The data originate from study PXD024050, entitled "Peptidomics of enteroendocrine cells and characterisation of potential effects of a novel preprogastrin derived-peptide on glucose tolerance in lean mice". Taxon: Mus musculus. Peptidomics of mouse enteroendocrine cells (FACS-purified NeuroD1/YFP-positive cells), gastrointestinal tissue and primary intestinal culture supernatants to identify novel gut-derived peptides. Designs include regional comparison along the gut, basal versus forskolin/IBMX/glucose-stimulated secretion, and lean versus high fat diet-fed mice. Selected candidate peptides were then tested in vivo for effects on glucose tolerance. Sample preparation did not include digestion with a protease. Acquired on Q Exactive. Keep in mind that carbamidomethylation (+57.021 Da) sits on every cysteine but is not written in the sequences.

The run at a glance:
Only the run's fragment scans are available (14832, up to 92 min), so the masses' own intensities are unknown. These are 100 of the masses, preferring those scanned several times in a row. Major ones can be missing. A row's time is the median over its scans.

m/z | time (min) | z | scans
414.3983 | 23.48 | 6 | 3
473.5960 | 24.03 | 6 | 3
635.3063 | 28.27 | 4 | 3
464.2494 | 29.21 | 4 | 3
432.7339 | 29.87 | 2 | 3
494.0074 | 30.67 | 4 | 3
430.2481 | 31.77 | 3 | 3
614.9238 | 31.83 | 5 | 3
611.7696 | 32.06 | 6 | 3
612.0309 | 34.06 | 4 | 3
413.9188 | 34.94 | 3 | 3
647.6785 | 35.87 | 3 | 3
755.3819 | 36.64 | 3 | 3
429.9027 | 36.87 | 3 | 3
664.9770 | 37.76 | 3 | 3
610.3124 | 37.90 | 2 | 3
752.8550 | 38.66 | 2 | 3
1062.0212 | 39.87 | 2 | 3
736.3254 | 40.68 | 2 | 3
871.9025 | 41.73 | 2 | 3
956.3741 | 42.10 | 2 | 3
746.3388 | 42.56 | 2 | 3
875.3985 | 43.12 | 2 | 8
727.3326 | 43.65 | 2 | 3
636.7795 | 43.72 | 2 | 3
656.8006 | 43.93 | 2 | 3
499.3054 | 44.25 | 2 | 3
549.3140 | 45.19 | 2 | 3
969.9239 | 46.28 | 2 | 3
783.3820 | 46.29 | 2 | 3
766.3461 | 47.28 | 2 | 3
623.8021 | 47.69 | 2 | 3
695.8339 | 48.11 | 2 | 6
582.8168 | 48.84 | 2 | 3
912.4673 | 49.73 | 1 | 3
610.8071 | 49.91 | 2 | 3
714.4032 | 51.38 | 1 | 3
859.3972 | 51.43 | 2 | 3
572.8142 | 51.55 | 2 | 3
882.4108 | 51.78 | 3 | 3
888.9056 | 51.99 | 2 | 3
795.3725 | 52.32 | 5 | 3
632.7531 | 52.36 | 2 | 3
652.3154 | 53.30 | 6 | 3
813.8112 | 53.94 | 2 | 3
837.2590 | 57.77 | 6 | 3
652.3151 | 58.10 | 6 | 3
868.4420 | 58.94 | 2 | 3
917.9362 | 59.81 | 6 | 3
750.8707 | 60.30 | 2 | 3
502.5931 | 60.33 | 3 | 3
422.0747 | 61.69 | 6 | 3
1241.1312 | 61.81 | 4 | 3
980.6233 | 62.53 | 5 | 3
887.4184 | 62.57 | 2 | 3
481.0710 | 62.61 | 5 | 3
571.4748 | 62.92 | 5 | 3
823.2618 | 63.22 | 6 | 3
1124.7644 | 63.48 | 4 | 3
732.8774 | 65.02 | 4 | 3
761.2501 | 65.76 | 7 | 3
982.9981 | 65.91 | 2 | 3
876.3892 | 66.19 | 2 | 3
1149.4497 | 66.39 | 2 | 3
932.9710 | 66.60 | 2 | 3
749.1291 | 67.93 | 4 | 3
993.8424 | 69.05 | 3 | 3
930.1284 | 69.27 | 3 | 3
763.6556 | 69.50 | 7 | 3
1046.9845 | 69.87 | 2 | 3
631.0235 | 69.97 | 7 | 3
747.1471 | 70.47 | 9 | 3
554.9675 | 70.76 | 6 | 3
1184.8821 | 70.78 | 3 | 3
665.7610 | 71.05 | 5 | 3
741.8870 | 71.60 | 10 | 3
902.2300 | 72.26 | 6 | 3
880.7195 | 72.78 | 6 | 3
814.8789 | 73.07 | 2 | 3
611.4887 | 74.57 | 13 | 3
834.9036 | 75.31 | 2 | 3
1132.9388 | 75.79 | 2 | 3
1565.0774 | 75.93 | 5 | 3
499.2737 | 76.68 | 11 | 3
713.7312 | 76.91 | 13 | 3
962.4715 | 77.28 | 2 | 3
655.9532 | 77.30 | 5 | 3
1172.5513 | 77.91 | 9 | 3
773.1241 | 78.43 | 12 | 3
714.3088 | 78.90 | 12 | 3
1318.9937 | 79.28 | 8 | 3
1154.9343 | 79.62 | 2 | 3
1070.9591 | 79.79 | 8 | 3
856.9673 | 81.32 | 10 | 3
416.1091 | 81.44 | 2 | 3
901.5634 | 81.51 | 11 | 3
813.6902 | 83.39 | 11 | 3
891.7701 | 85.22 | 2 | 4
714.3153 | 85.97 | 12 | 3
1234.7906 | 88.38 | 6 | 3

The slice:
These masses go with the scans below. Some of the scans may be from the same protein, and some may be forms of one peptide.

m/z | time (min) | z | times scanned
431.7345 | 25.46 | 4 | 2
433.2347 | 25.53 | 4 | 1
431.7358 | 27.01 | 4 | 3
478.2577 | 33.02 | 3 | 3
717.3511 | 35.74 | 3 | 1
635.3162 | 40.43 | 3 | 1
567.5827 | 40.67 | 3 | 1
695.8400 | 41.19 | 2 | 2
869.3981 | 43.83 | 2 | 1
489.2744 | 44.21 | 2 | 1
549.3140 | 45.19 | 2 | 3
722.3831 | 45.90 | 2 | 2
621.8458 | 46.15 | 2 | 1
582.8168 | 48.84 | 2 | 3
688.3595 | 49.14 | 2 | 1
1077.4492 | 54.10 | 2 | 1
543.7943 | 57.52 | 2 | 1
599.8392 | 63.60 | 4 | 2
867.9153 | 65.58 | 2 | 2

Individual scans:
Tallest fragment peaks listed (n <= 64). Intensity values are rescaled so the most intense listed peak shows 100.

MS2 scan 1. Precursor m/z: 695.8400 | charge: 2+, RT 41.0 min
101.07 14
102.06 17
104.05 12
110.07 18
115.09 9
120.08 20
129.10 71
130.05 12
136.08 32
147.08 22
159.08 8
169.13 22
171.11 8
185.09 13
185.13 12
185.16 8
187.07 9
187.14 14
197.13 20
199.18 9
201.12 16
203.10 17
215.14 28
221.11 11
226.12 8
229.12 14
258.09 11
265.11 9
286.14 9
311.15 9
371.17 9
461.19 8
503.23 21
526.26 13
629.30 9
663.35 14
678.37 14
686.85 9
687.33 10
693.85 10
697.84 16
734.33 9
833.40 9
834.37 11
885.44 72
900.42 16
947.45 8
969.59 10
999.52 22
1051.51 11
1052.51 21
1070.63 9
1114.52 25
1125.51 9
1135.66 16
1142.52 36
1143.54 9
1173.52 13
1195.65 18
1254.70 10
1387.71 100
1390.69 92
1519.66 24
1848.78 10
Ion assignments: -
Hits: no peptide assigned

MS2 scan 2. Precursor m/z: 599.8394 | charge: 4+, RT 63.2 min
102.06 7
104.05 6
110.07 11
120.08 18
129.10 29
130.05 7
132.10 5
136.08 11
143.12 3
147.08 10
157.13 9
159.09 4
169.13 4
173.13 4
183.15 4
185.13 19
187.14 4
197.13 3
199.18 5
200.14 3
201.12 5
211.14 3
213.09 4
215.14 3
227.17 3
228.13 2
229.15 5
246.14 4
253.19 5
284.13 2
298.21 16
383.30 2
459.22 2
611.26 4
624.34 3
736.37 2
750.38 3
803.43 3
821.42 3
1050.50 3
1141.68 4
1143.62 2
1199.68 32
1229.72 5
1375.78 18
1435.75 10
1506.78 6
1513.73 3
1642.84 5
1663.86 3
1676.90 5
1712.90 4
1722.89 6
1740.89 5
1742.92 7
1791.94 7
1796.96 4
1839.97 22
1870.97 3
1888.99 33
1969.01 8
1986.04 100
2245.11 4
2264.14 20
Ion assignments:
| m/z | ion |
|---|---|
| 147.08 | y(1) +Q |
| 246.14 | y(2) +V |
| 1141.68 | y(10) |
| 1375.78 | y(12) +PH |
| 803.43 | y(14)(2+) +TE |
| 1676.90 | y(15) +A |
| 1791.94 | y(16) +D |
| 1888.99 | y(17) +P |
| 1986.04 | y(18) +P |
| 185.13 | b(2) +LA |
| 298.21 | b(3) +L |
| 130.05 | y(1)-NH3 |
| 228.13 | y(2)-H2O |
| 1870.97 | y(17)-H2O |
| 1969.01 | y(18)-NH3 |
| 157.13 | a(2) |
| 183.15 | internal-LP-CO |
| 199.18 | internal-LL-CO |
| 211.14 | internal-LP |
| 213.09 | internal-PD |
| 227.17 | internal-LL |
| 284.13 | internal-PDA |
| 102.06 | imm E |
| 110.07 | imm H |
Hits:
#1 LALLPPDATEPHGQLVRDKVVQ (confident)
Source protein: Carbonyl reductase [NADPH] 3 (Cbr3, Q8K354)

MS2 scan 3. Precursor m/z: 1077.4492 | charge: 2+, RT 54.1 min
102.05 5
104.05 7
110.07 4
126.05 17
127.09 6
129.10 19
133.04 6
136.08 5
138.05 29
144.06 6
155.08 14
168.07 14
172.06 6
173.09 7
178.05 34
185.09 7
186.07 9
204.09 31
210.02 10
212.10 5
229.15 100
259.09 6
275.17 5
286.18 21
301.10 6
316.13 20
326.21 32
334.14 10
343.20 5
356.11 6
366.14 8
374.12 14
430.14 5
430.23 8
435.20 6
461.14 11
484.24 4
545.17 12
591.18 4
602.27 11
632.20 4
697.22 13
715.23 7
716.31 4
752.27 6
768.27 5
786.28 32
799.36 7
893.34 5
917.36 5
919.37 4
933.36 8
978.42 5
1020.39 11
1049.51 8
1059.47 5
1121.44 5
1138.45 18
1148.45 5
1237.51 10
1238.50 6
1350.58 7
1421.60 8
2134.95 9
Ion assignments:
| m/z | ion |
|---|---|
| 229.15 | y(2) +PL |
| 286.18 | y(3) +G |
| 343.20 | y(4) +G |
| 430.23 | y(5) +S |
| 602.27 | y(7) +GD |
| 716.31 | y(8) +N |
| 933.36 | y(10) +GC |
| 1020.39 | y(11) +S |
| 1148.45 | y(12) +Q |
| 334.14 | b(3) +TTM |
| 893.34 | b(9) |
| 185.09 | b(2)-H2O |
| 316.13 | b(3)-H2O |
| 212.10 | internal-GGP |
| 104.05 | imm M |
| 133.04 | imm C(cam) |
Hits:
#1 TTMVCAGGDIQSGCNGDSGGPL (confident)
Source protein: Chymotrypsin-like elastase family member 3B (Cela3b, Q9CQ52)

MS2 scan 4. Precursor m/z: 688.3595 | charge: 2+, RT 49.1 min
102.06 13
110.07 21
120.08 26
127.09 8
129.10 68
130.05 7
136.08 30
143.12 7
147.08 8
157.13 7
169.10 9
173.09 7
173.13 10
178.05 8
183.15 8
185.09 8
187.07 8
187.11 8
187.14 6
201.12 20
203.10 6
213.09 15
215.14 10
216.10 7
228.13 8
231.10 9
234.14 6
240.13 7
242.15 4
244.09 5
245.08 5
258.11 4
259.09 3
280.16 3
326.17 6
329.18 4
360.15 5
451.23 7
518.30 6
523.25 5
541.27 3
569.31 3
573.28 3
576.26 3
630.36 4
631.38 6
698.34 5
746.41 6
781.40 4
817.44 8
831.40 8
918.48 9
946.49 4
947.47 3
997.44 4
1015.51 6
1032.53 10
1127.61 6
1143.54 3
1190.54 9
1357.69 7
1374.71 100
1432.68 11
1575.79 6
Ion assignments:
| m/z | ion |
|---|---|
| 234.14 | y(2) +KS |
| 518.30 | y(5) +GNL |
| 631.38 | y(6) +L |
| 746.41 | y(7) +D |
| 817.44 | y(8) +A |
| 918.48 | y(9) +T |
| 1032.53 | y(10) +N |
| 231.10 | b(2) +ET |
| 451.23 | y(9)-NH3(2+) |
| 1015.51 | y(10)-NH3 |
| 1127.61 | y(11)-H2O |
| 213.09 | b(2)-H2O |
| 326.17 | b(3)-H2O |
| 541.27 | b(5)-H2O |
| 102.06 | a(1) |
| 203.10 | a(2) |
Hits:
#1 ETLNTADLGNLKS (confident)
Source protein: BPI fold-containing family A member 2 (Bpifa2, P07743)

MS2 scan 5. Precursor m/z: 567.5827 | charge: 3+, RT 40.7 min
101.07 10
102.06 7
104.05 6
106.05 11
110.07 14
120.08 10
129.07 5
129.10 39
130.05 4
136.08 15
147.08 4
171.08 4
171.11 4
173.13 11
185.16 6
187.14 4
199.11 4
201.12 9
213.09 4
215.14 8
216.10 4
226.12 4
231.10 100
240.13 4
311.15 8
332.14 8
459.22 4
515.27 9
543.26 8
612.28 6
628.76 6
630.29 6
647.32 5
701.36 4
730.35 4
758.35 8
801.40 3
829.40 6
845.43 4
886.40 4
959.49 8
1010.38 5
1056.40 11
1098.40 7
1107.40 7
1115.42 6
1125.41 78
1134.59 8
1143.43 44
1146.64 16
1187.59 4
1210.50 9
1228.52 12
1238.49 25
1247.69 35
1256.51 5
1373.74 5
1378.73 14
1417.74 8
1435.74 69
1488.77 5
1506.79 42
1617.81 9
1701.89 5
Ion assignments:
| m/z | ion |
|---|---|
| 231.10 | y(2) +PD |
| 332.14 | y(3) +T |
| 1056.40 | b(10) |
| 1143.43 | b(11) +S |
| 1256.51 | b(12) +L |
| 628.76 | b(12)(2+) |
| 213.09 | y(2)-H2O |
| 1125.41 | b(11)-H2O |
| 1238.49 | b(12)-H2O |
| 1228.52 | a(12) |
| 110.07 | imm H |
| 120.08 | imm F |
Hits:
#1 DGSFHHTCGGSLITPD (fairly confident)
Source protein: Chymotrypsin-like elastase family member 3B (Cela3b, Q9CQ52)
Probably mixed in: GSNRGASQAGMTGYGRPRQIIS (4+, m/z 566.79): y(1) 106.05, b(6) 543.26, b(7) 630.29, b(8) 758.35, b(9) 829.40, y(10) 1146.64, y(11) 1247.69, y(12) 1378.73, y(13) 1435.74, y(14) 1506.79

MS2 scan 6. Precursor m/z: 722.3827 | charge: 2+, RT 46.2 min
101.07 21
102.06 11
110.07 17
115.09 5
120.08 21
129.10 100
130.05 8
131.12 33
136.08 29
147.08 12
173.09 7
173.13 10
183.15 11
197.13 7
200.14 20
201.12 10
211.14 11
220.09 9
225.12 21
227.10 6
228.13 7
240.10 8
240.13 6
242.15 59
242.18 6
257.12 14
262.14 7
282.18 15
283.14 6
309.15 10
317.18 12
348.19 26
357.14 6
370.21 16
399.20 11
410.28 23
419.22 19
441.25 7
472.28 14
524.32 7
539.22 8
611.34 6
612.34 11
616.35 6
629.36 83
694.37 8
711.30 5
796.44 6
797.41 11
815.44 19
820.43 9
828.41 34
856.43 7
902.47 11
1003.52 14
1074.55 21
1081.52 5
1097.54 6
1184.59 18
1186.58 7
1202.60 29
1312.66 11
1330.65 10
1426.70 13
Ion assignments:
| m/z | ion |
|---|---|
| 220.09 | y(2) +NS |
| 348.19 | y(3) +K |
| 419.22 | y(4) +A |
| 629.36 | y(6) +PL |
| 815.44 | y(7) +W |
| 902.47 | y(8) +S |
| 1003.52 | y(9) +T |
| 1074.55 | y(10) +A |
| 1202.60 | y(11) +Q |
| 242.15 | b(2) +LQ |
| 370.21 | b(3) +Q |
| 441.25 | b(4) +A |
| 612.34 | y(6)-NH3 |
| 1184.59 | y(11)-H2O |
| 1312.66 | y(12)-H2O |
| 225.12 | b(2)-NH3 |
| 282.18 | internal-PLA |
| 410.28 | internal-PLAK |
| 524.32 | internal-PLAKN |
| 101.07 | imm Q |
Hits:
#1 LQQATSWPLAKNS (confident)
Source protein: BPI fold-containing family A member 2 (Bpifa2, P07743)

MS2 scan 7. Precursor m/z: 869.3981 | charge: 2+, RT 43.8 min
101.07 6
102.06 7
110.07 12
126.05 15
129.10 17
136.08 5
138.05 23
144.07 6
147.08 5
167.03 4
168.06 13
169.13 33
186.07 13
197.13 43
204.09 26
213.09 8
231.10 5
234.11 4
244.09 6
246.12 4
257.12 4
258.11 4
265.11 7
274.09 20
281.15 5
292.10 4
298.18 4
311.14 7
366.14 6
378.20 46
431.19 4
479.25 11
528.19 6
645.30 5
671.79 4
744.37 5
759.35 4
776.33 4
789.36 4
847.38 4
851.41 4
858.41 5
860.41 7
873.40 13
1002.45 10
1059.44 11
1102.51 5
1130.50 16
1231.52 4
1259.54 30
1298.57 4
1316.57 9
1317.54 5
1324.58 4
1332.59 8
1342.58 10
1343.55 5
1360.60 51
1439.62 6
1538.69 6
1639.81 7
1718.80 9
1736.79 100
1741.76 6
Ion assignments:
| m/z | ion |
|---|---|
| 281.15 | y(2) +VY |
| 378.20 | y(3) +P |
| 479.25 | y(4) +T |
| 244.09 | b(2) +DQ |
| 645.30 | b(6) |
| 744.37 | b(7) +V |
| 873.40 | b(8) +E |
| 1002.45 | b(9) +E |
| 1130.50 | b(11) +GA |
| 1259.54 | b(12) +E |
| 1360.60 | b(13) +T |
| 847.38 | y(8)-H2O |
| 1342.58 | b(13)-H2O |
| 1343.55 | b(13)-NH3 |
| 671.79 | b(13)-H2O(2+) |
| 1439.62 | b(14)-H2O |
| 1538.69 | b(15)-H2O |
| 1102.51 | a(11) |
| 860.41 | parent-H2O(2+) |
| 258.11 | internal-EGA |
| 298.18 | internal-TPV |
| 102.06 | imm E |
| 136.08 | imm Y |
Hits:
#1 DQGSRTVEEGAETPVY (confident)
Source protein: Carbonyl reductase [NADPH] 3 (Cbr3, Q8K354)

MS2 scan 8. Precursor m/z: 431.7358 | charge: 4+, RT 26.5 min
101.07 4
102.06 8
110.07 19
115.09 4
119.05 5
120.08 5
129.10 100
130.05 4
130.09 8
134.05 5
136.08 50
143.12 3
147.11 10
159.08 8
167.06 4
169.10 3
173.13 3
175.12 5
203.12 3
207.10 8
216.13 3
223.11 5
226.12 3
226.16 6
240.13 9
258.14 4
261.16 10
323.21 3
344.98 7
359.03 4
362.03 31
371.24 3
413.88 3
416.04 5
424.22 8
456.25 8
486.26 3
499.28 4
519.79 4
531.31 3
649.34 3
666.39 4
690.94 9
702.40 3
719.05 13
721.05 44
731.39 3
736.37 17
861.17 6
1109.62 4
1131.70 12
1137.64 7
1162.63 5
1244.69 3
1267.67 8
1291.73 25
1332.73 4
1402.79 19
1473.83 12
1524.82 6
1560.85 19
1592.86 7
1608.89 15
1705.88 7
Ion assignments:
| m/z | ion |
|---|---|
| 147.11 | y(1) +K |
| 731.39 | y(6) |
| 666.39 | y(11)(2+) |
| 1402.79 | y(12) +A |
| 1473.83 | y(13) +A |
| 1560.85 | y(14) +S |
| 129.10 | y(1)-H2O |
| 130.09 | y(1)-NH3 |
| 258.14 | y(2)-H2O |
| 486.26 | y(4)-NH3 |
| 424.22 | b(8)-H2O(2+) |
| 223.11 | a(2) |
| 456.25 | internal-LDQV |
| 101.07 | imm Q |
| 102.06 | imm E |
| 136.08 | imm Y |
Hits:
#1 YSAASKEKKLDQVEK (fairly confident)
Source protein: ATP synthase peripheral stalk subunit OSCP, mitochondrial (Atp5po, Q9DB20)

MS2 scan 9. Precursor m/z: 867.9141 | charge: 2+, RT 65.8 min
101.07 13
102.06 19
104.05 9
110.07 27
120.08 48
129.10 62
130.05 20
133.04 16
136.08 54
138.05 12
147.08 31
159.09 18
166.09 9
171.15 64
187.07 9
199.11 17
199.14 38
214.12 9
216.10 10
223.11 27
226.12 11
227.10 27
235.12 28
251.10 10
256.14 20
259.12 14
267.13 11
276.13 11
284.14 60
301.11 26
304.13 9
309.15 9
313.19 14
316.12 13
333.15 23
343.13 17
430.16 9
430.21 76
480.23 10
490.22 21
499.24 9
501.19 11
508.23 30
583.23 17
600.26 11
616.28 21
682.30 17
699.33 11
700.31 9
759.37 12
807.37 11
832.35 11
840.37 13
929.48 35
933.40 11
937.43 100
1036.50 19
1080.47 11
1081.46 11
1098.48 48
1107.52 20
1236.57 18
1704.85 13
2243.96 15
Ion assignments:
| m/z | ion |
|---|---|
| 147.08 | y(1) +Q |
| 333.15 | y(2) +W |
| 430.21 | y(3) +P |
| 616.28 | y(4) +W |
| 840.37 | y(6) +HS |
| 937.43 | y(7) +P |
| 1036.50 | y(8) +V |
| 1107.52 | y(9) +A |
| 1236.57 | y(10) +E |
| 199.14 | b(2) +VV |
| 313.19 | b(3) +N |
| 699.33 | b(7) |
| 130.05 | y(1)-NH3 |
| 682.30 | b(7)-NH3 |
| 171.15 | a(2) |
| 301.11 | internal-NGE |
| 430.16 | internal-NGEE |
| 508.23 | internal-PHSW |
| 102.06 | imm E |
| 110.07 | imm H |
| 159.09 | imm W |
Hits:
#1 VVNGEEAVPHSWPWQ (confident)
Source protein: Chymotrypsin-like elastase family member 3B (Cela3b, Q9CQ52)

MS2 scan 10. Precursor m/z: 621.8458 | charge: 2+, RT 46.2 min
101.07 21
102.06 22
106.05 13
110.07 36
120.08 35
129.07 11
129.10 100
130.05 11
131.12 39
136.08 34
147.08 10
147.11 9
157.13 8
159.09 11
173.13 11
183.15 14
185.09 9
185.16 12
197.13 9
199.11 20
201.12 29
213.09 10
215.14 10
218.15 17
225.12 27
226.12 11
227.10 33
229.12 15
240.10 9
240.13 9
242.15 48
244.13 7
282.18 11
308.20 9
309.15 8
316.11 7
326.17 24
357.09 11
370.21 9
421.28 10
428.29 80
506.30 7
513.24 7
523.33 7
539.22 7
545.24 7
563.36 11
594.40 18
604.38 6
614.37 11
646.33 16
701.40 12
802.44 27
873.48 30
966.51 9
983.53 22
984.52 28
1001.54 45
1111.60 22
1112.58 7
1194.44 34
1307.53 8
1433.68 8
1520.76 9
Against scan 6, the neutral mass is about 201.07 Da lighter. Shared peaks include that scan's b(2) and b(3). Moved by the same mass: that scan's y(3) to 147.11 (y(1) here), y(4) to 218.15 (y(2) here), y(6) to 428.29 (y(4) here), y(7) to 614.37 (y(5) here), y(8) to 701.40 (y(6) here).
Ion assignments:
| m/z | ion |
|---|---|
| 147.11 | y(1) +K |
| 218.15 | y(2) +A |
| 428.29 | y(4) +PL |
| 614.37 | y(5) +W |
| 701.40 | y(6) +S |
| 802.44 | y(7) +T |
| 873.48 | y(8) +A |
| 1001.54 | y(9) +Q |
| 242.15 | b(2) +LQ |
| 370.21 | b(3) +Q |
| 129.10 | y(1)-H2O |
| 201.12 | y(2)-NH3 |
| 983.53 | y(9)-H2O |
| 984.52 | y(9)-NH3 |
| 1112.58 | y(10)-NH3 |
| 225.12 | b(2)-NH3 |
| 282.18 | internal-PLA |
| 101.07 | imm Q |
| 159.09 | imm W |
Hits:
#1 LQQATSWPLAK (confident)
Source protein: BPI fold-containing family A member 2 (Bpifa2, P07743)

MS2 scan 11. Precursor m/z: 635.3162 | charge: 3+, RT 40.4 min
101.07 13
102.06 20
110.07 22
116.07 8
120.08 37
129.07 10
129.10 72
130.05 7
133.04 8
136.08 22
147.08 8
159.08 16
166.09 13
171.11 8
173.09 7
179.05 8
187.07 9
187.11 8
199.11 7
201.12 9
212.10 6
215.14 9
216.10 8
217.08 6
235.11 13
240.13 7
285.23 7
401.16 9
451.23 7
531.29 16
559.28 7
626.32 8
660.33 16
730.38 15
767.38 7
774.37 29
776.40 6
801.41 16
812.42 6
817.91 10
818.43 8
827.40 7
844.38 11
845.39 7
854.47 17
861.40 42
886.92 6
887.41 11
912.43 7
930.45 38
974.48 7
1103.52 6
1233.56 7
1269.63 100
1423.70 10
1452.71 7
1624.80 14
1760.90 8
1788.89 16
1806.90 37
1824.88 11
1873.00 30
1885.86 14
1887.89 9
Ion assignments:
| m/z | ion |
|---|---|
| 531.29 | y(4) |
| 660.33 | y(5) +E |
| 774.37 | y(6) +N |
| 861.40 | y(7) +S |
| 974.48 | y(8) +L |
| 1103.52 | y(9) +E |
| 730.38 | b(7) |
| 801.41 | b(8) +A |
| 930.45 | b(9) +E |
| 886.92 | b(16)(2+) |
| 844.38 | y(7)-NH3 |
| 199.11 | b(2)-NH3 |
| 912.43 | b(9)-H2O |
| 101.07 | imm Q |
| 102.06 | imm E |
Hits:
#1 KSVTEQGAELSNEERNL (confident)
Source protein: 14-3-3 protein zeta/delta (Ywhaz, P63101)

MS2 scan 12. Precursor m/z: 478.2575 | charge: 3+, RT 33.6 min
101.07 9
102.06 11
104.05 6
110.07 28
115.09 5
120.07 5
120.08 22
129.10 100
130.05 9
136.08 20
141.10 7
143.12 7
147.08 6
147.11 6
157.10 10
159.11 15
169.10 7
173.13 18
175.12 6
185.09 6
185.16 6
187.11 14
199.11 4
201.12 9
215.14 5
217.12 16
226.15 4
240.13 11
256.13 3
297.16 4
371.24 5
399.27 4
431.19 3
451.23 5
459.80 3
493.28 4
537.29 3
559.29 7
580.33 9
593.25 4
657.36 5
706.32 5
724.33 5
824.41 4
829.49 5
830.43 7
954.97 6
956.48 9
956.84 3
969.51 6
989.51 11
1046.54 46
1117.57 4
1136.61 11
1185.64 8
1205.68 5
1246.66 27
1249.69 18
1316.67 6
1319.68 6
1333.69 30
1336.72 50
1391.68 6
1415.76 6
Ion assignments:
| m/z | ion |
|---|---|
| 120.07 | y(1) +T |
| 217.12 | y(2) +P |
| 829.49 | y(7) |
| 989.51 | y(8) +C |
| 1046.54 | y(9) +G |
| 1246.66 | y(11) +SL |
| 1333.69 | y(12) +S |
| 187.11 | b(2) +VS |
| 657.36 | b(12)(2+) |
| 102.06 | y(1)-H2O |
| 199.11 | y(2)-H2O |
| 1316.67 | y(12)-NH3 |
| 169.10 | b(2)-H2O |
| 256.13 | b(3)-H2O |
| 159.11 | a(2) |
| 371.24 | internal-TLR |
Hits:
#1 VSSLGCNTLRKPT (confident)
Source protein: Chymotrypsin-like elastase family member 3B (Cela3b, Q9CQ52)

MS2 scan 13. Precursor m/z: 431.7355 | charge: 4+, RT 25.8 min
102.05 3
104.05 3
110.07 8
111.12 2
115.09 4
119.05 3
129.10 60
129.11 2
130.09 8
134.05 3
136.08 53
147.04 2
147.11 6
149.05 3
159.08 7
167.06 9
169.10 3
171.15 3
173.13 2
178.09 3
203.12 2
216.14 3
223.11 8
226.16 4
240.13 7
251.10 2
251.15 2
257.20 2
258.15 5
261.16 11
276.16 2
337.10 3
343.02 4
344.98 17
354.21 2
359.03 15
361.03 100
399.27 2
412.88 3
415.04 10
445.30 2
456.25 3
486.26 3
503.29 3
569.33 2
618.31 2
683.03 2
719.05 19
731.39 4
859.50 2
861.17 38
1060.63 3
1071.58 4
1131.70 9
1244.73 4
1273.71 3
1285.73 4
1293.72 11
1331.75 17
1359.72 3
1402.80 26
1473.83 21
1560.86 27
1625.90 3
Same precursor as scan 8. Shared peaks include that scan's y(1), y(6), y(12), y(13) and y(14).
Ion assignments:
| m/z | ion |
|---|---|
| 147.11 | y(1) +K |
| 276.16 | y(2) +E |
| 503.29 | y(4) +QV |
| 618.31 | y(5) +D |
| 731.39 | y(6) +L |
| 859.50 | y(7) +K |
| 1244.73 | y(10) +KEK |
| 1331.75 | y(11) +S |
| 1402.80 | y(12) +A |
| 1473.83 | y(13) +A |
| 1560.86 | y(14) +S |
| 251.10 | b(2) +YS |
| 129.10 | y(1)-H2O |
| 130.09 | y(1)-NH3 |
| 258.15 | y(2)-H2O |
| 486.26 | y(4)-NH3 |
| 223.11 | a(2) |
| 456.25 | internal-LDQV |
| 102.05 | imm E |
| 136.08 | imm Y |
Hits:
#1 YSAASKEKKLDQVEK (confident)
Source protein: ATP synthase peripheral stalk subunit OSCP, mitochondrial (Atp5po, Q9DB20)

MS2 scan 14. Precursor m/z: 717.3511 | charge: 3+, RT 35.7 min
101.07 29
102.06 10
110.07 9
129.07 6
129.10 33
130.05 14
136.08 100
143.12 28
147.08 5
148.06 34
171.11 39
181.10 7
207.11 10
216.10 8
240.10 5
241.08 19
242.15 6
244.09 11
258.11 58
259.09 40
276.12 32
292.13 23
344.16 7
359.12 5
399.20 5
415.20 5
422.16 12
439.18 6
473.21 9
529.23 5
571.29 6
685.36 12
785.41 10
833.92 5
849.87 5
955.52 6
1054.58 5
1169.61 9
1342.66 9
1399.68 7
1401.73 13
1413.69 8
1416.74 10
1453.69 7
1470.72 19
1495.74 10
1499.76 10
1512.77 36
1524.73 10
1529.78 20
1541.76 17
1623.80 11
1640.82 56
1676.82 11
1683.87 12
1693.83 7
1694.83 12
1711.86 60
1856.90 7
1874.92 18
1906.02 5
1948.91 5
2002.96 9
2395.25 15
Ion assignments:
| m/z | ion |
|---|---|
| 148.06 | y(1) +E |
| 276.12 | y(2) +Q |
| 439.18 | y(3) +Y |
| 171.11 | b(2) +VA |
| 242.15 | b(3) +A |
| 529.23 | b(6) +GDD |
| 785.41 | b(8) +KK |
| 955.52 | b(10) +GI |
| 1054.58 | b(11) +V |
| 1169.61 | b(12) +D |
| 1512.77 | b(15) +QSQ |
| 1640.82 | b(16) +Q |
| 1711.86 | b(17) +A |
| 1874.92 | b(18) +Y |
| 2002.96 | b(19) +Q |
| 130.05 | y(1)-H2O |
| 258.11 | y(2)-H2O |
| 259.09 | y(2)-NH3 |
| 422.16 | y(3)-NH3 |
| 1495.74 | b(15)-NH3 |
| 1623.80 | b(16)-NH3 |
| 1693.83 | b(17)-H2O |
| 1694.83 | b(17)-NH3 |
| 1856.90 | b(18)-H2O |
| 143.12 | a(2) |
| 1683.87 | a(17) |
| 129.07 | internal-AG |
| 216.10 | internal-QS |
| 244.09 | internal-DQ |
| 292.13 | internal-YQ |
| 344.16 | internal-QSQ |
| 359.12 | internal-AGDD |
| 101.07 | imm Q |
| 102.06 | imm E |
| 136.08 | imm Y |
Hits:
#1 VAAGDDKKGIVDQSQQAYQE (confident)
Source protein: 14-3-3 protein zeta/delta (Ywhaz, P63101)

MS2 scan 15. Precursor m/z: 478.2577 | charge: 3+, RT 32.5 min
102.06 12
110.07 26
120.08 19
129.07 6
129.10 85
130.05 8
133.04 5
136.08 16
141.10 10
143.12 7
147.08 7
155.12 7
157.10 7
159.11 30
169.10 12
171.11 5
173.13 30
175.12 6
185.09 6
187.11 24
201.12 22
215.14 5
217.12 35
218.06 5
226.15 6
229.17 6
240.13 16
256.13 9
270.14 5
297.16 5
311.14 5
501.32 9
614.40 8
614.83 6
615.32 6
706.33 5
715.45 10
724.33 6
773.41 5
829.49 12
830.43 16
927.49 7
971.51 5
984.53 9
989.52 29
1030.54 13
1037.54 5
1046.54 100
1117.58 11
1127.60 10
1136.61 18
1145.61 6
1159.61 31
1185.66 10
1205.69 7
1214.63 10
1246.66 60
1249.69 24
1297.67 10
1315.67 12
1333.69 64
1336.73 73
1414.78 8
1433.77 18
The same precursor as scan 12. The peaks in common include that scan's b(2), y(2), y(7), y(8), y(9), y(11) and y(12).
Ion assignments:
| m/z | ion |
|---|---|
| 217.12 | y(2) +PT |
| 501.32 | y(4) +RK |
| 614.40 | y(5) +L |
| 715.45 | y(6) +T |
| 829.49 | y(7) +N |
| 989.52 | y(8) +C |
| 1046.54 | y(9) +G |
| 1159.61 | y(10) +L |
| 1246.66 | y(11) +S |
| 1333.69 | y(12) +S |
| 187.11 | b(2) +VS |
| 102.06 | y(1)-H2O |
| 971.51 | y(8)-H2O |
| 614.83 | y(11)-H2O(2+) |
| 615.32 | y(11)-NH3(2+) |
| 1315.67 | y(12)-H2O |
| 169.10 | b(2)-H2O |
| 256.13 | b(3)-H2O |
| 159.11 | a(2) |
| 143.12 | internal-LG-CO |
| 171.11 | internal-LG |
| 173.13 | internal-SL-CO |
| 201.12 | internal-SL |
| 215.14 | internal-TL |
| 218.06 | internal-GC |
| 226.15 | internal-KP |
| 133.04 | imm C(cam) |
Hits:
#1 VSSLGCNTLRKPT (confident)
Source protein: Chymotrypsin-like elastase family member 3B (Cela3b, Q9CQ52)

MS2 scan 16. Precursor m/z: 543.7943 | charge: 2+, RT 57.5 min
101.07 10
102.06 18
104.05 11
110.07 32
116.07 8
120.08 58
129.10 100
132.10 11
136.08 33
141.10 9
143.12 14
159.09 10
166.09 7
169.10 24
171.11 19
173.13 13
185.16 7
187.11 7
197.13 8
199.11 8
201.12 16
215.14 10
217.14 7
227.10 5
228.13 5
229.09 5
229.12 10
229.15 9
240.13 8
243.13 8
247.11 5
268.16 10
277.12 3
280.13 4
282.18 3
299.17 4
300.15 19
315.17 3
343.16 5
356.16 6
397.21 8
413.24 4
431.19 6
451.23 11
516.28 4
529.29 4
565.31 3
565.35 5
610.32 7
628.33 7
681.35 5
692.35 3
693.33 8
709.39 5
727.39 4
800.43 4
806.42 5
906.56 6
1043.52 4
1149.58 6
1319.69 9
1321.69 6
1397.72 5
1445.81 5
Ion assignments:
| m/z | ion |
|---|---|
| 132.10 | y(1) +L |
| 171.11 | b(2) +LG |
| 300.15 | b(3) +E |
| 413.24 | b(4) +L |
| 628.33 | b(7) +GSA |
| 228.13 | y(2)-H2O |
| 229.12 | y(2)-NH3 |
| 343.16 | y(3)-NH3 |
| 610.32 | b(7)-H2O |
| 709.39 | b(8)-H2O |
| 143.12 | a(2) |
| 102.06 | imm E |
Hits:
#1 LGELGSAVNNL (confident)
Source protein: BPI fold-containing family A member 2 (Bpifa2, P07743)

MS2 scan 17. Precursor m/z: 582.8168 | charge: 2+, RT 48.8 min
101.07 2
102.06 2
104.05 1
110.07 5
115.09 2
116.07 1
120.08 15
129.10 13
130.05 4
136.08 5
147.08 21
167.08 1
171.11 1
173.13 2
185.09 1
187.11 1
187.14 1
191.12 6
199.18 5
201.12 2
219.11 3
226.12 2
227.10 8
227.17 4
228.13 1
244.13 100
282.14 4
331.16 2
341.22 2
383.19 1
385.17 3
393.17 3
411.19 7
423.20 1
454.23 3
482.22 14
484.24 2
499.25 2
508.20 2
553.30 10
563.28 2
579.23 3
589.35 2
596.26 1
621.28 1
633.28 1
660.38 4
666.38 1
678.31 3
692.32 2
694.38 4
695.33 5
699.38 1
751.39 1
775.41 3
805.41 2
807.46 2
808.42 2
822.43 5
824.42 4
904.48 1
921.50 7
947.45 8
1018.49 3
Ion assignments:
| m/z | ion |
|---|---|
| 147.08 | y(1) +Q |
| 244.13 | y(2) +P |
| 824.42 | y(8) |
| 227.17 | b(2) +IL |
| 341.22 | b(3) +N |
| 822.43 | b(8) |
| 921.50 | b(9) +V |
| 130.05 | y(1)-NH3 |
| 226.12 | y(2)-H2O |
| 227.10 | y(2)-NH3 |
| 805.41 | b(8)-NH3 |
| 904.48 | b(9)-NH3 |
| 199.18 | a(2) |
| 167.08 | internal-PS-H2O |
| 171.11 | internal-AV |
| 185.09 | internal-PS |
| 228.13 | internal-LN |
| 282.14 | internal-PPS |
| 385.17 | internal-PSEA |
| 411.19 | internal-PPSE |
| 482.22 | internal-PPSEA |
| 484.24 | internal-PSEAV |
| 101.07 | imm Q |
| 102.06 | imm E |
Hits:
#1 ILNPPSEAVPQ (fairly confident)
Source protein: BPI fold-containing family A member 2 (Bpifa2, P07743)

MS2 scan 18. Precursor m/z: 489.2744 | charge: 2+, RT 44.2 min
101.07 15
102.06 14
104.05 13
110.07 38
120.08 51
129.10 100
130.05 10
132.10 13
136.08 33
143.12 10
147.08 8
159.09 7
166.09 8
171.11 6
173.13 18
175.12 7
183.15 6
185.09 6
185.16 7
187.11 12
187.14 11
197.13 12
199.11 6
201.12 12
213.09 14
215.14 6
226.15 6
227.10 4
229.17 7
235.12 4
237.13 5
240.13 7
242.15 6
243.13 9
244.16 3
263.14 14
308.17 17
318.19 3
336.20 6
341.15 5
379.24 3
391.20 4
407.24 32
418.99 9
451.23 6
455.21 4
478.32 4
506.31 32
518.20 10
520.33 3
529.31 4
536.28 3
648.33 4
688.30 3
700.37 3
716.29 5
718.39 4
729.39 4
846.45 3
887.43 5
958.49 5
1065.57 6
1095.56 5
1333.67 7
Ion assignments:
| m/z | ion |
|---|---|
| 132.10 | y(1) +L |
| 171.11 | b(2) +AV |
| 308.17 | b(3) +H |
| 407.24 | b(4) +V |
| 506.31 | b(5) +V |
| 718.39 | b(7) +PD |
| 846.45 | b(8) +Q |
| 242.15 | y(2)-H2O |
| 243.13 | y(2)-NH3 |
| 455.21 | y(4)-NH3 |
| 700.37 | b(7)-H2O |
| 143.12 | a(2) |
| 379.24 | a(4) |
| 336.20 | internal-VHV |
| 341.15 | internal-PDQ |
| 101.07 | imm Q |
| 110.07 | imm H |
Hits:
#1 AVHVVPDQL (fairly confident)
Source protein: Macrophage migration inhibitory factor (Mif, P34884)

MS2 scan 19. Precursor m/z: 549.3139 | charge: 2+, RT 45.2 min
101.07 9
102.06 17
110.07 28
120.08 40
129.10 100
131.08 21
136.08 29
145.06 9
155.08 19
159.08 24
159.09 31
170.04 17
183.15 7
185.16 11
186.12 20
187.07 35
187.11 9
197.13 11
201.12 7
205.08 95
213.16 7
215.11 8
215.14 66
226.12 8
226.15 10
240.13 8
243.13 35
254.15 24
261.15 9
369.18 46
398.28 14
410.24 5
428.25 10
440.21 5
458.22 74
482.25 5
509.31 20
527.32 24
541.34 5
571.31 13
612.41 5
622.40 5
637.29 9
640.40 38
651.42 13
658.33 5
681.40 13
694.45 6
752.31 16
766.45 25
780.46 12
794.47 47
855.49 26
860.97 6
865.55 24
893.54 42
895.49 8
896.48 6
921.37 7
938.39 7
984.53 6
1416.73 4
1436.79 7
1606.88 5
Ion assignments:
| m/z | ion |
|---|---|
| 205.08 | y(2) +DA |
| 458.22 | y(5) +PGV |
| 571.31 | y(6) +L |
| 855.49 | y(9) +GKV |
| 984.53 | y(10) +E |
| 243.13 | b(2) +LE |
| 428.25 | b(4) +GK |
| 527.32 | b(5) +V |
| 640.40 | b(6) +L |
| 794.47 | b(8) +PG |
| 893.54 | b(9) +V |
| 187.07 | y(2)-H2O |
| 440.21 | y(5)-H2O |
| 780.46 | y(8)-H2O |
| 410.24 | b(4)-H2O |
| 509.31 | b(5)-H2O |
| 215.14 | a(2) |
| 612.41 | a(6) |
| 865.55 | a(9) |
| 155.08 | internal-PG |
| 185.16 | internal-VL-CO |
| 186.12 | internal-GK |
| 213.16 | internal-VL |
| 254.15 | internal-PGV |
| 369.18 | internal-PGVD |
| 398.28 | internal-GKVL |
| 102.06 | imm E |
Hits:
#1 LEGKVLPGVDA (confident)
Source protein: Phosphoglycerate kinase 1 (Pgk1, P09411)

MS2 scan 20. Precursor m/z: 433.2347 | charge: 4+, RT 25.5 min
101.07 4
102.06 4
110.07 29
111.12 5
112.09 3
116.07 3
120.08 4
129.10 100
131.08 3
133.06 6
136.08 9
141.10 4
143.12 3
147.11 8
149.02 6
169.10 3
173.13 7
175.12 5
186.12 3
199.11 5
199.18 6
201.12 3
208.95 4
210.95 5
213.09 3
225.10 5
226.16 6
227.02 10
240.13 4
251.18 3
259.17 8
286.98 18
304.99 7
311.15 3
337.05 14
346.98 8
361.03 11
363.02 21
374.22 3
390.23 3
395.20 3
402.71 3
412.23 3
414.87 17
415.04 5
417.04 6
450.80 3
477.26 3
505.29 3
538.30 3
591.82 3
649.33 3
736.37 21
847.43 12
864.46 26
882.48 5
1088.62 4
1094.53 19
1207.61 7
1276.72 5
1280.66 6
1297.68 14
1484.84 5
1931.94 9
Ion assignments:
| m/z | ion |
|---|---|
| 147.11 | y(1) +K |
| 199.11 | y(3)(2+) +YS |
| 1094.53 | y(10) |
| 1207.61 | y(11) +I |
| 225.10 | b(2) +HS |
| 395.20 | b(4) +IG |
| 129.10 | y(1)-H2O |
| 649.33 | y(5)-H2O |
| 505.29 | b(5)-H2O |
| 101.07 | imm Q |
| 110.07 | imm H |
| 112.09 | imm R-NH3 |
| 136.08 | imm Y |
Hits:
#1 HSIGKIGGAQNRNYSK (fairly confident)
Source protein: Macrophage migration inhibitory factor (Mif, P34884)

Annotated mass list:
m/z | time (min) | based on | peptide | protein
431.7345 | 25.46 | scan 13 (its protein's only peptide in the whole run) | YSAASKEKKLDQVEK | Atp5po (rests on one peptide)
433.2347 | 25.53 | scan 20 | HSIGKIGGAQNRNYSK | Mif
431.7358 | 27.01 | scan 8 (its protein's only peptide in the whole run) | YSAASKEKKLDQVEK | Atp5po (rests on one peptide)
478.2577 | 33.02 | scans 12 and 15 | VSSLGCNTLRKPT | Cela3b
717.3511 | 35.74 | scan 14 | VAAGDDKKGIVDQSQQAYQE | Ywhaz
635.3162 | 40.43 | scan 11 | KSVTEQGAELSNEERNL | Ywhaz
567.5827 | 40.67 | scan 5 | DGSFHHTCGGSLITPD | Cela3b
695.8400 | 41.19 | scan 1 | unknown | -
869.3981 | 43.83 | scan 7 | DQGSRTVEEGAETPVY | Cbr3
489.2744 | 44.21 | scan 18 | AVHVVPDQL | Mif
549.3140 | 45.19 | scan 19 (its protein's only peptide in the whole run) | LEGKVLPGVDA | Pgk1 (rests on one peptide)
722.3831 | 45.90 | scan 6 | LQQATSWPLAKNS | Bpifa2
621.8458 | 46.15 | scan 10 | LQQATSWPLAK | Bpifa2
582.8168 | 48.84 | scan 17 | ILNPPSEAVPQ | Bpifa2
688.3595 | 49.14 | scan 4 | ETLNTADLGNLKS | Bpifa2
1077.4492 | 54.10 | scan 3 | TTMVCAGGDIQSGCNGDSGGPL | Cela3b
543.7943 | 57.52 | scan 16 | LGELGSAVNNL | Bpifa2
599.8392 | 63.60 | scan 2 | LALLPPDATEPHGQLVRDKVVQ | Cbr3
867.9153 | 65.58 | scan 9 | VVNGEEAVPHSWPWQ | Cela3b

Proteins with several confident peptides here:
- Scans 2 and 7: 2 peptides of Carbonyl reductase [NADPH] 3 (Cbr3, Q8K354). These scans cover residues 238-275 of its 277 residues.
- Scans 3, 5, 9, 12 and 15: 4 peptides of Chymotrypsin-like elastase family member 3B (Cela3b, Q9CQ52). These scans cover residues 28-42, 50-65, 199-220 and 238-250 of its 269 residues.
- Scans 4, 6, 10, 16 and 17: 5 peptides of BPI fold-containing family A member 2 (Bpifa2, P07743). These scans cover residues 22-32, 34-44, 53-65 and 68-80 of its 235 residues.
- Scans 11 and 14: 2 peptides of 14-3-3 protein zeta/delta (Ywhaz, P63101). These scans cover residues 27-43 and 132-151 of its 245 residues.
- Scans 18 and 20: 2 peptides of Macrophage migration inhibitory factor (Mif, P34884). These scans cover residues 39-47 and 63-78 of its 115 residues.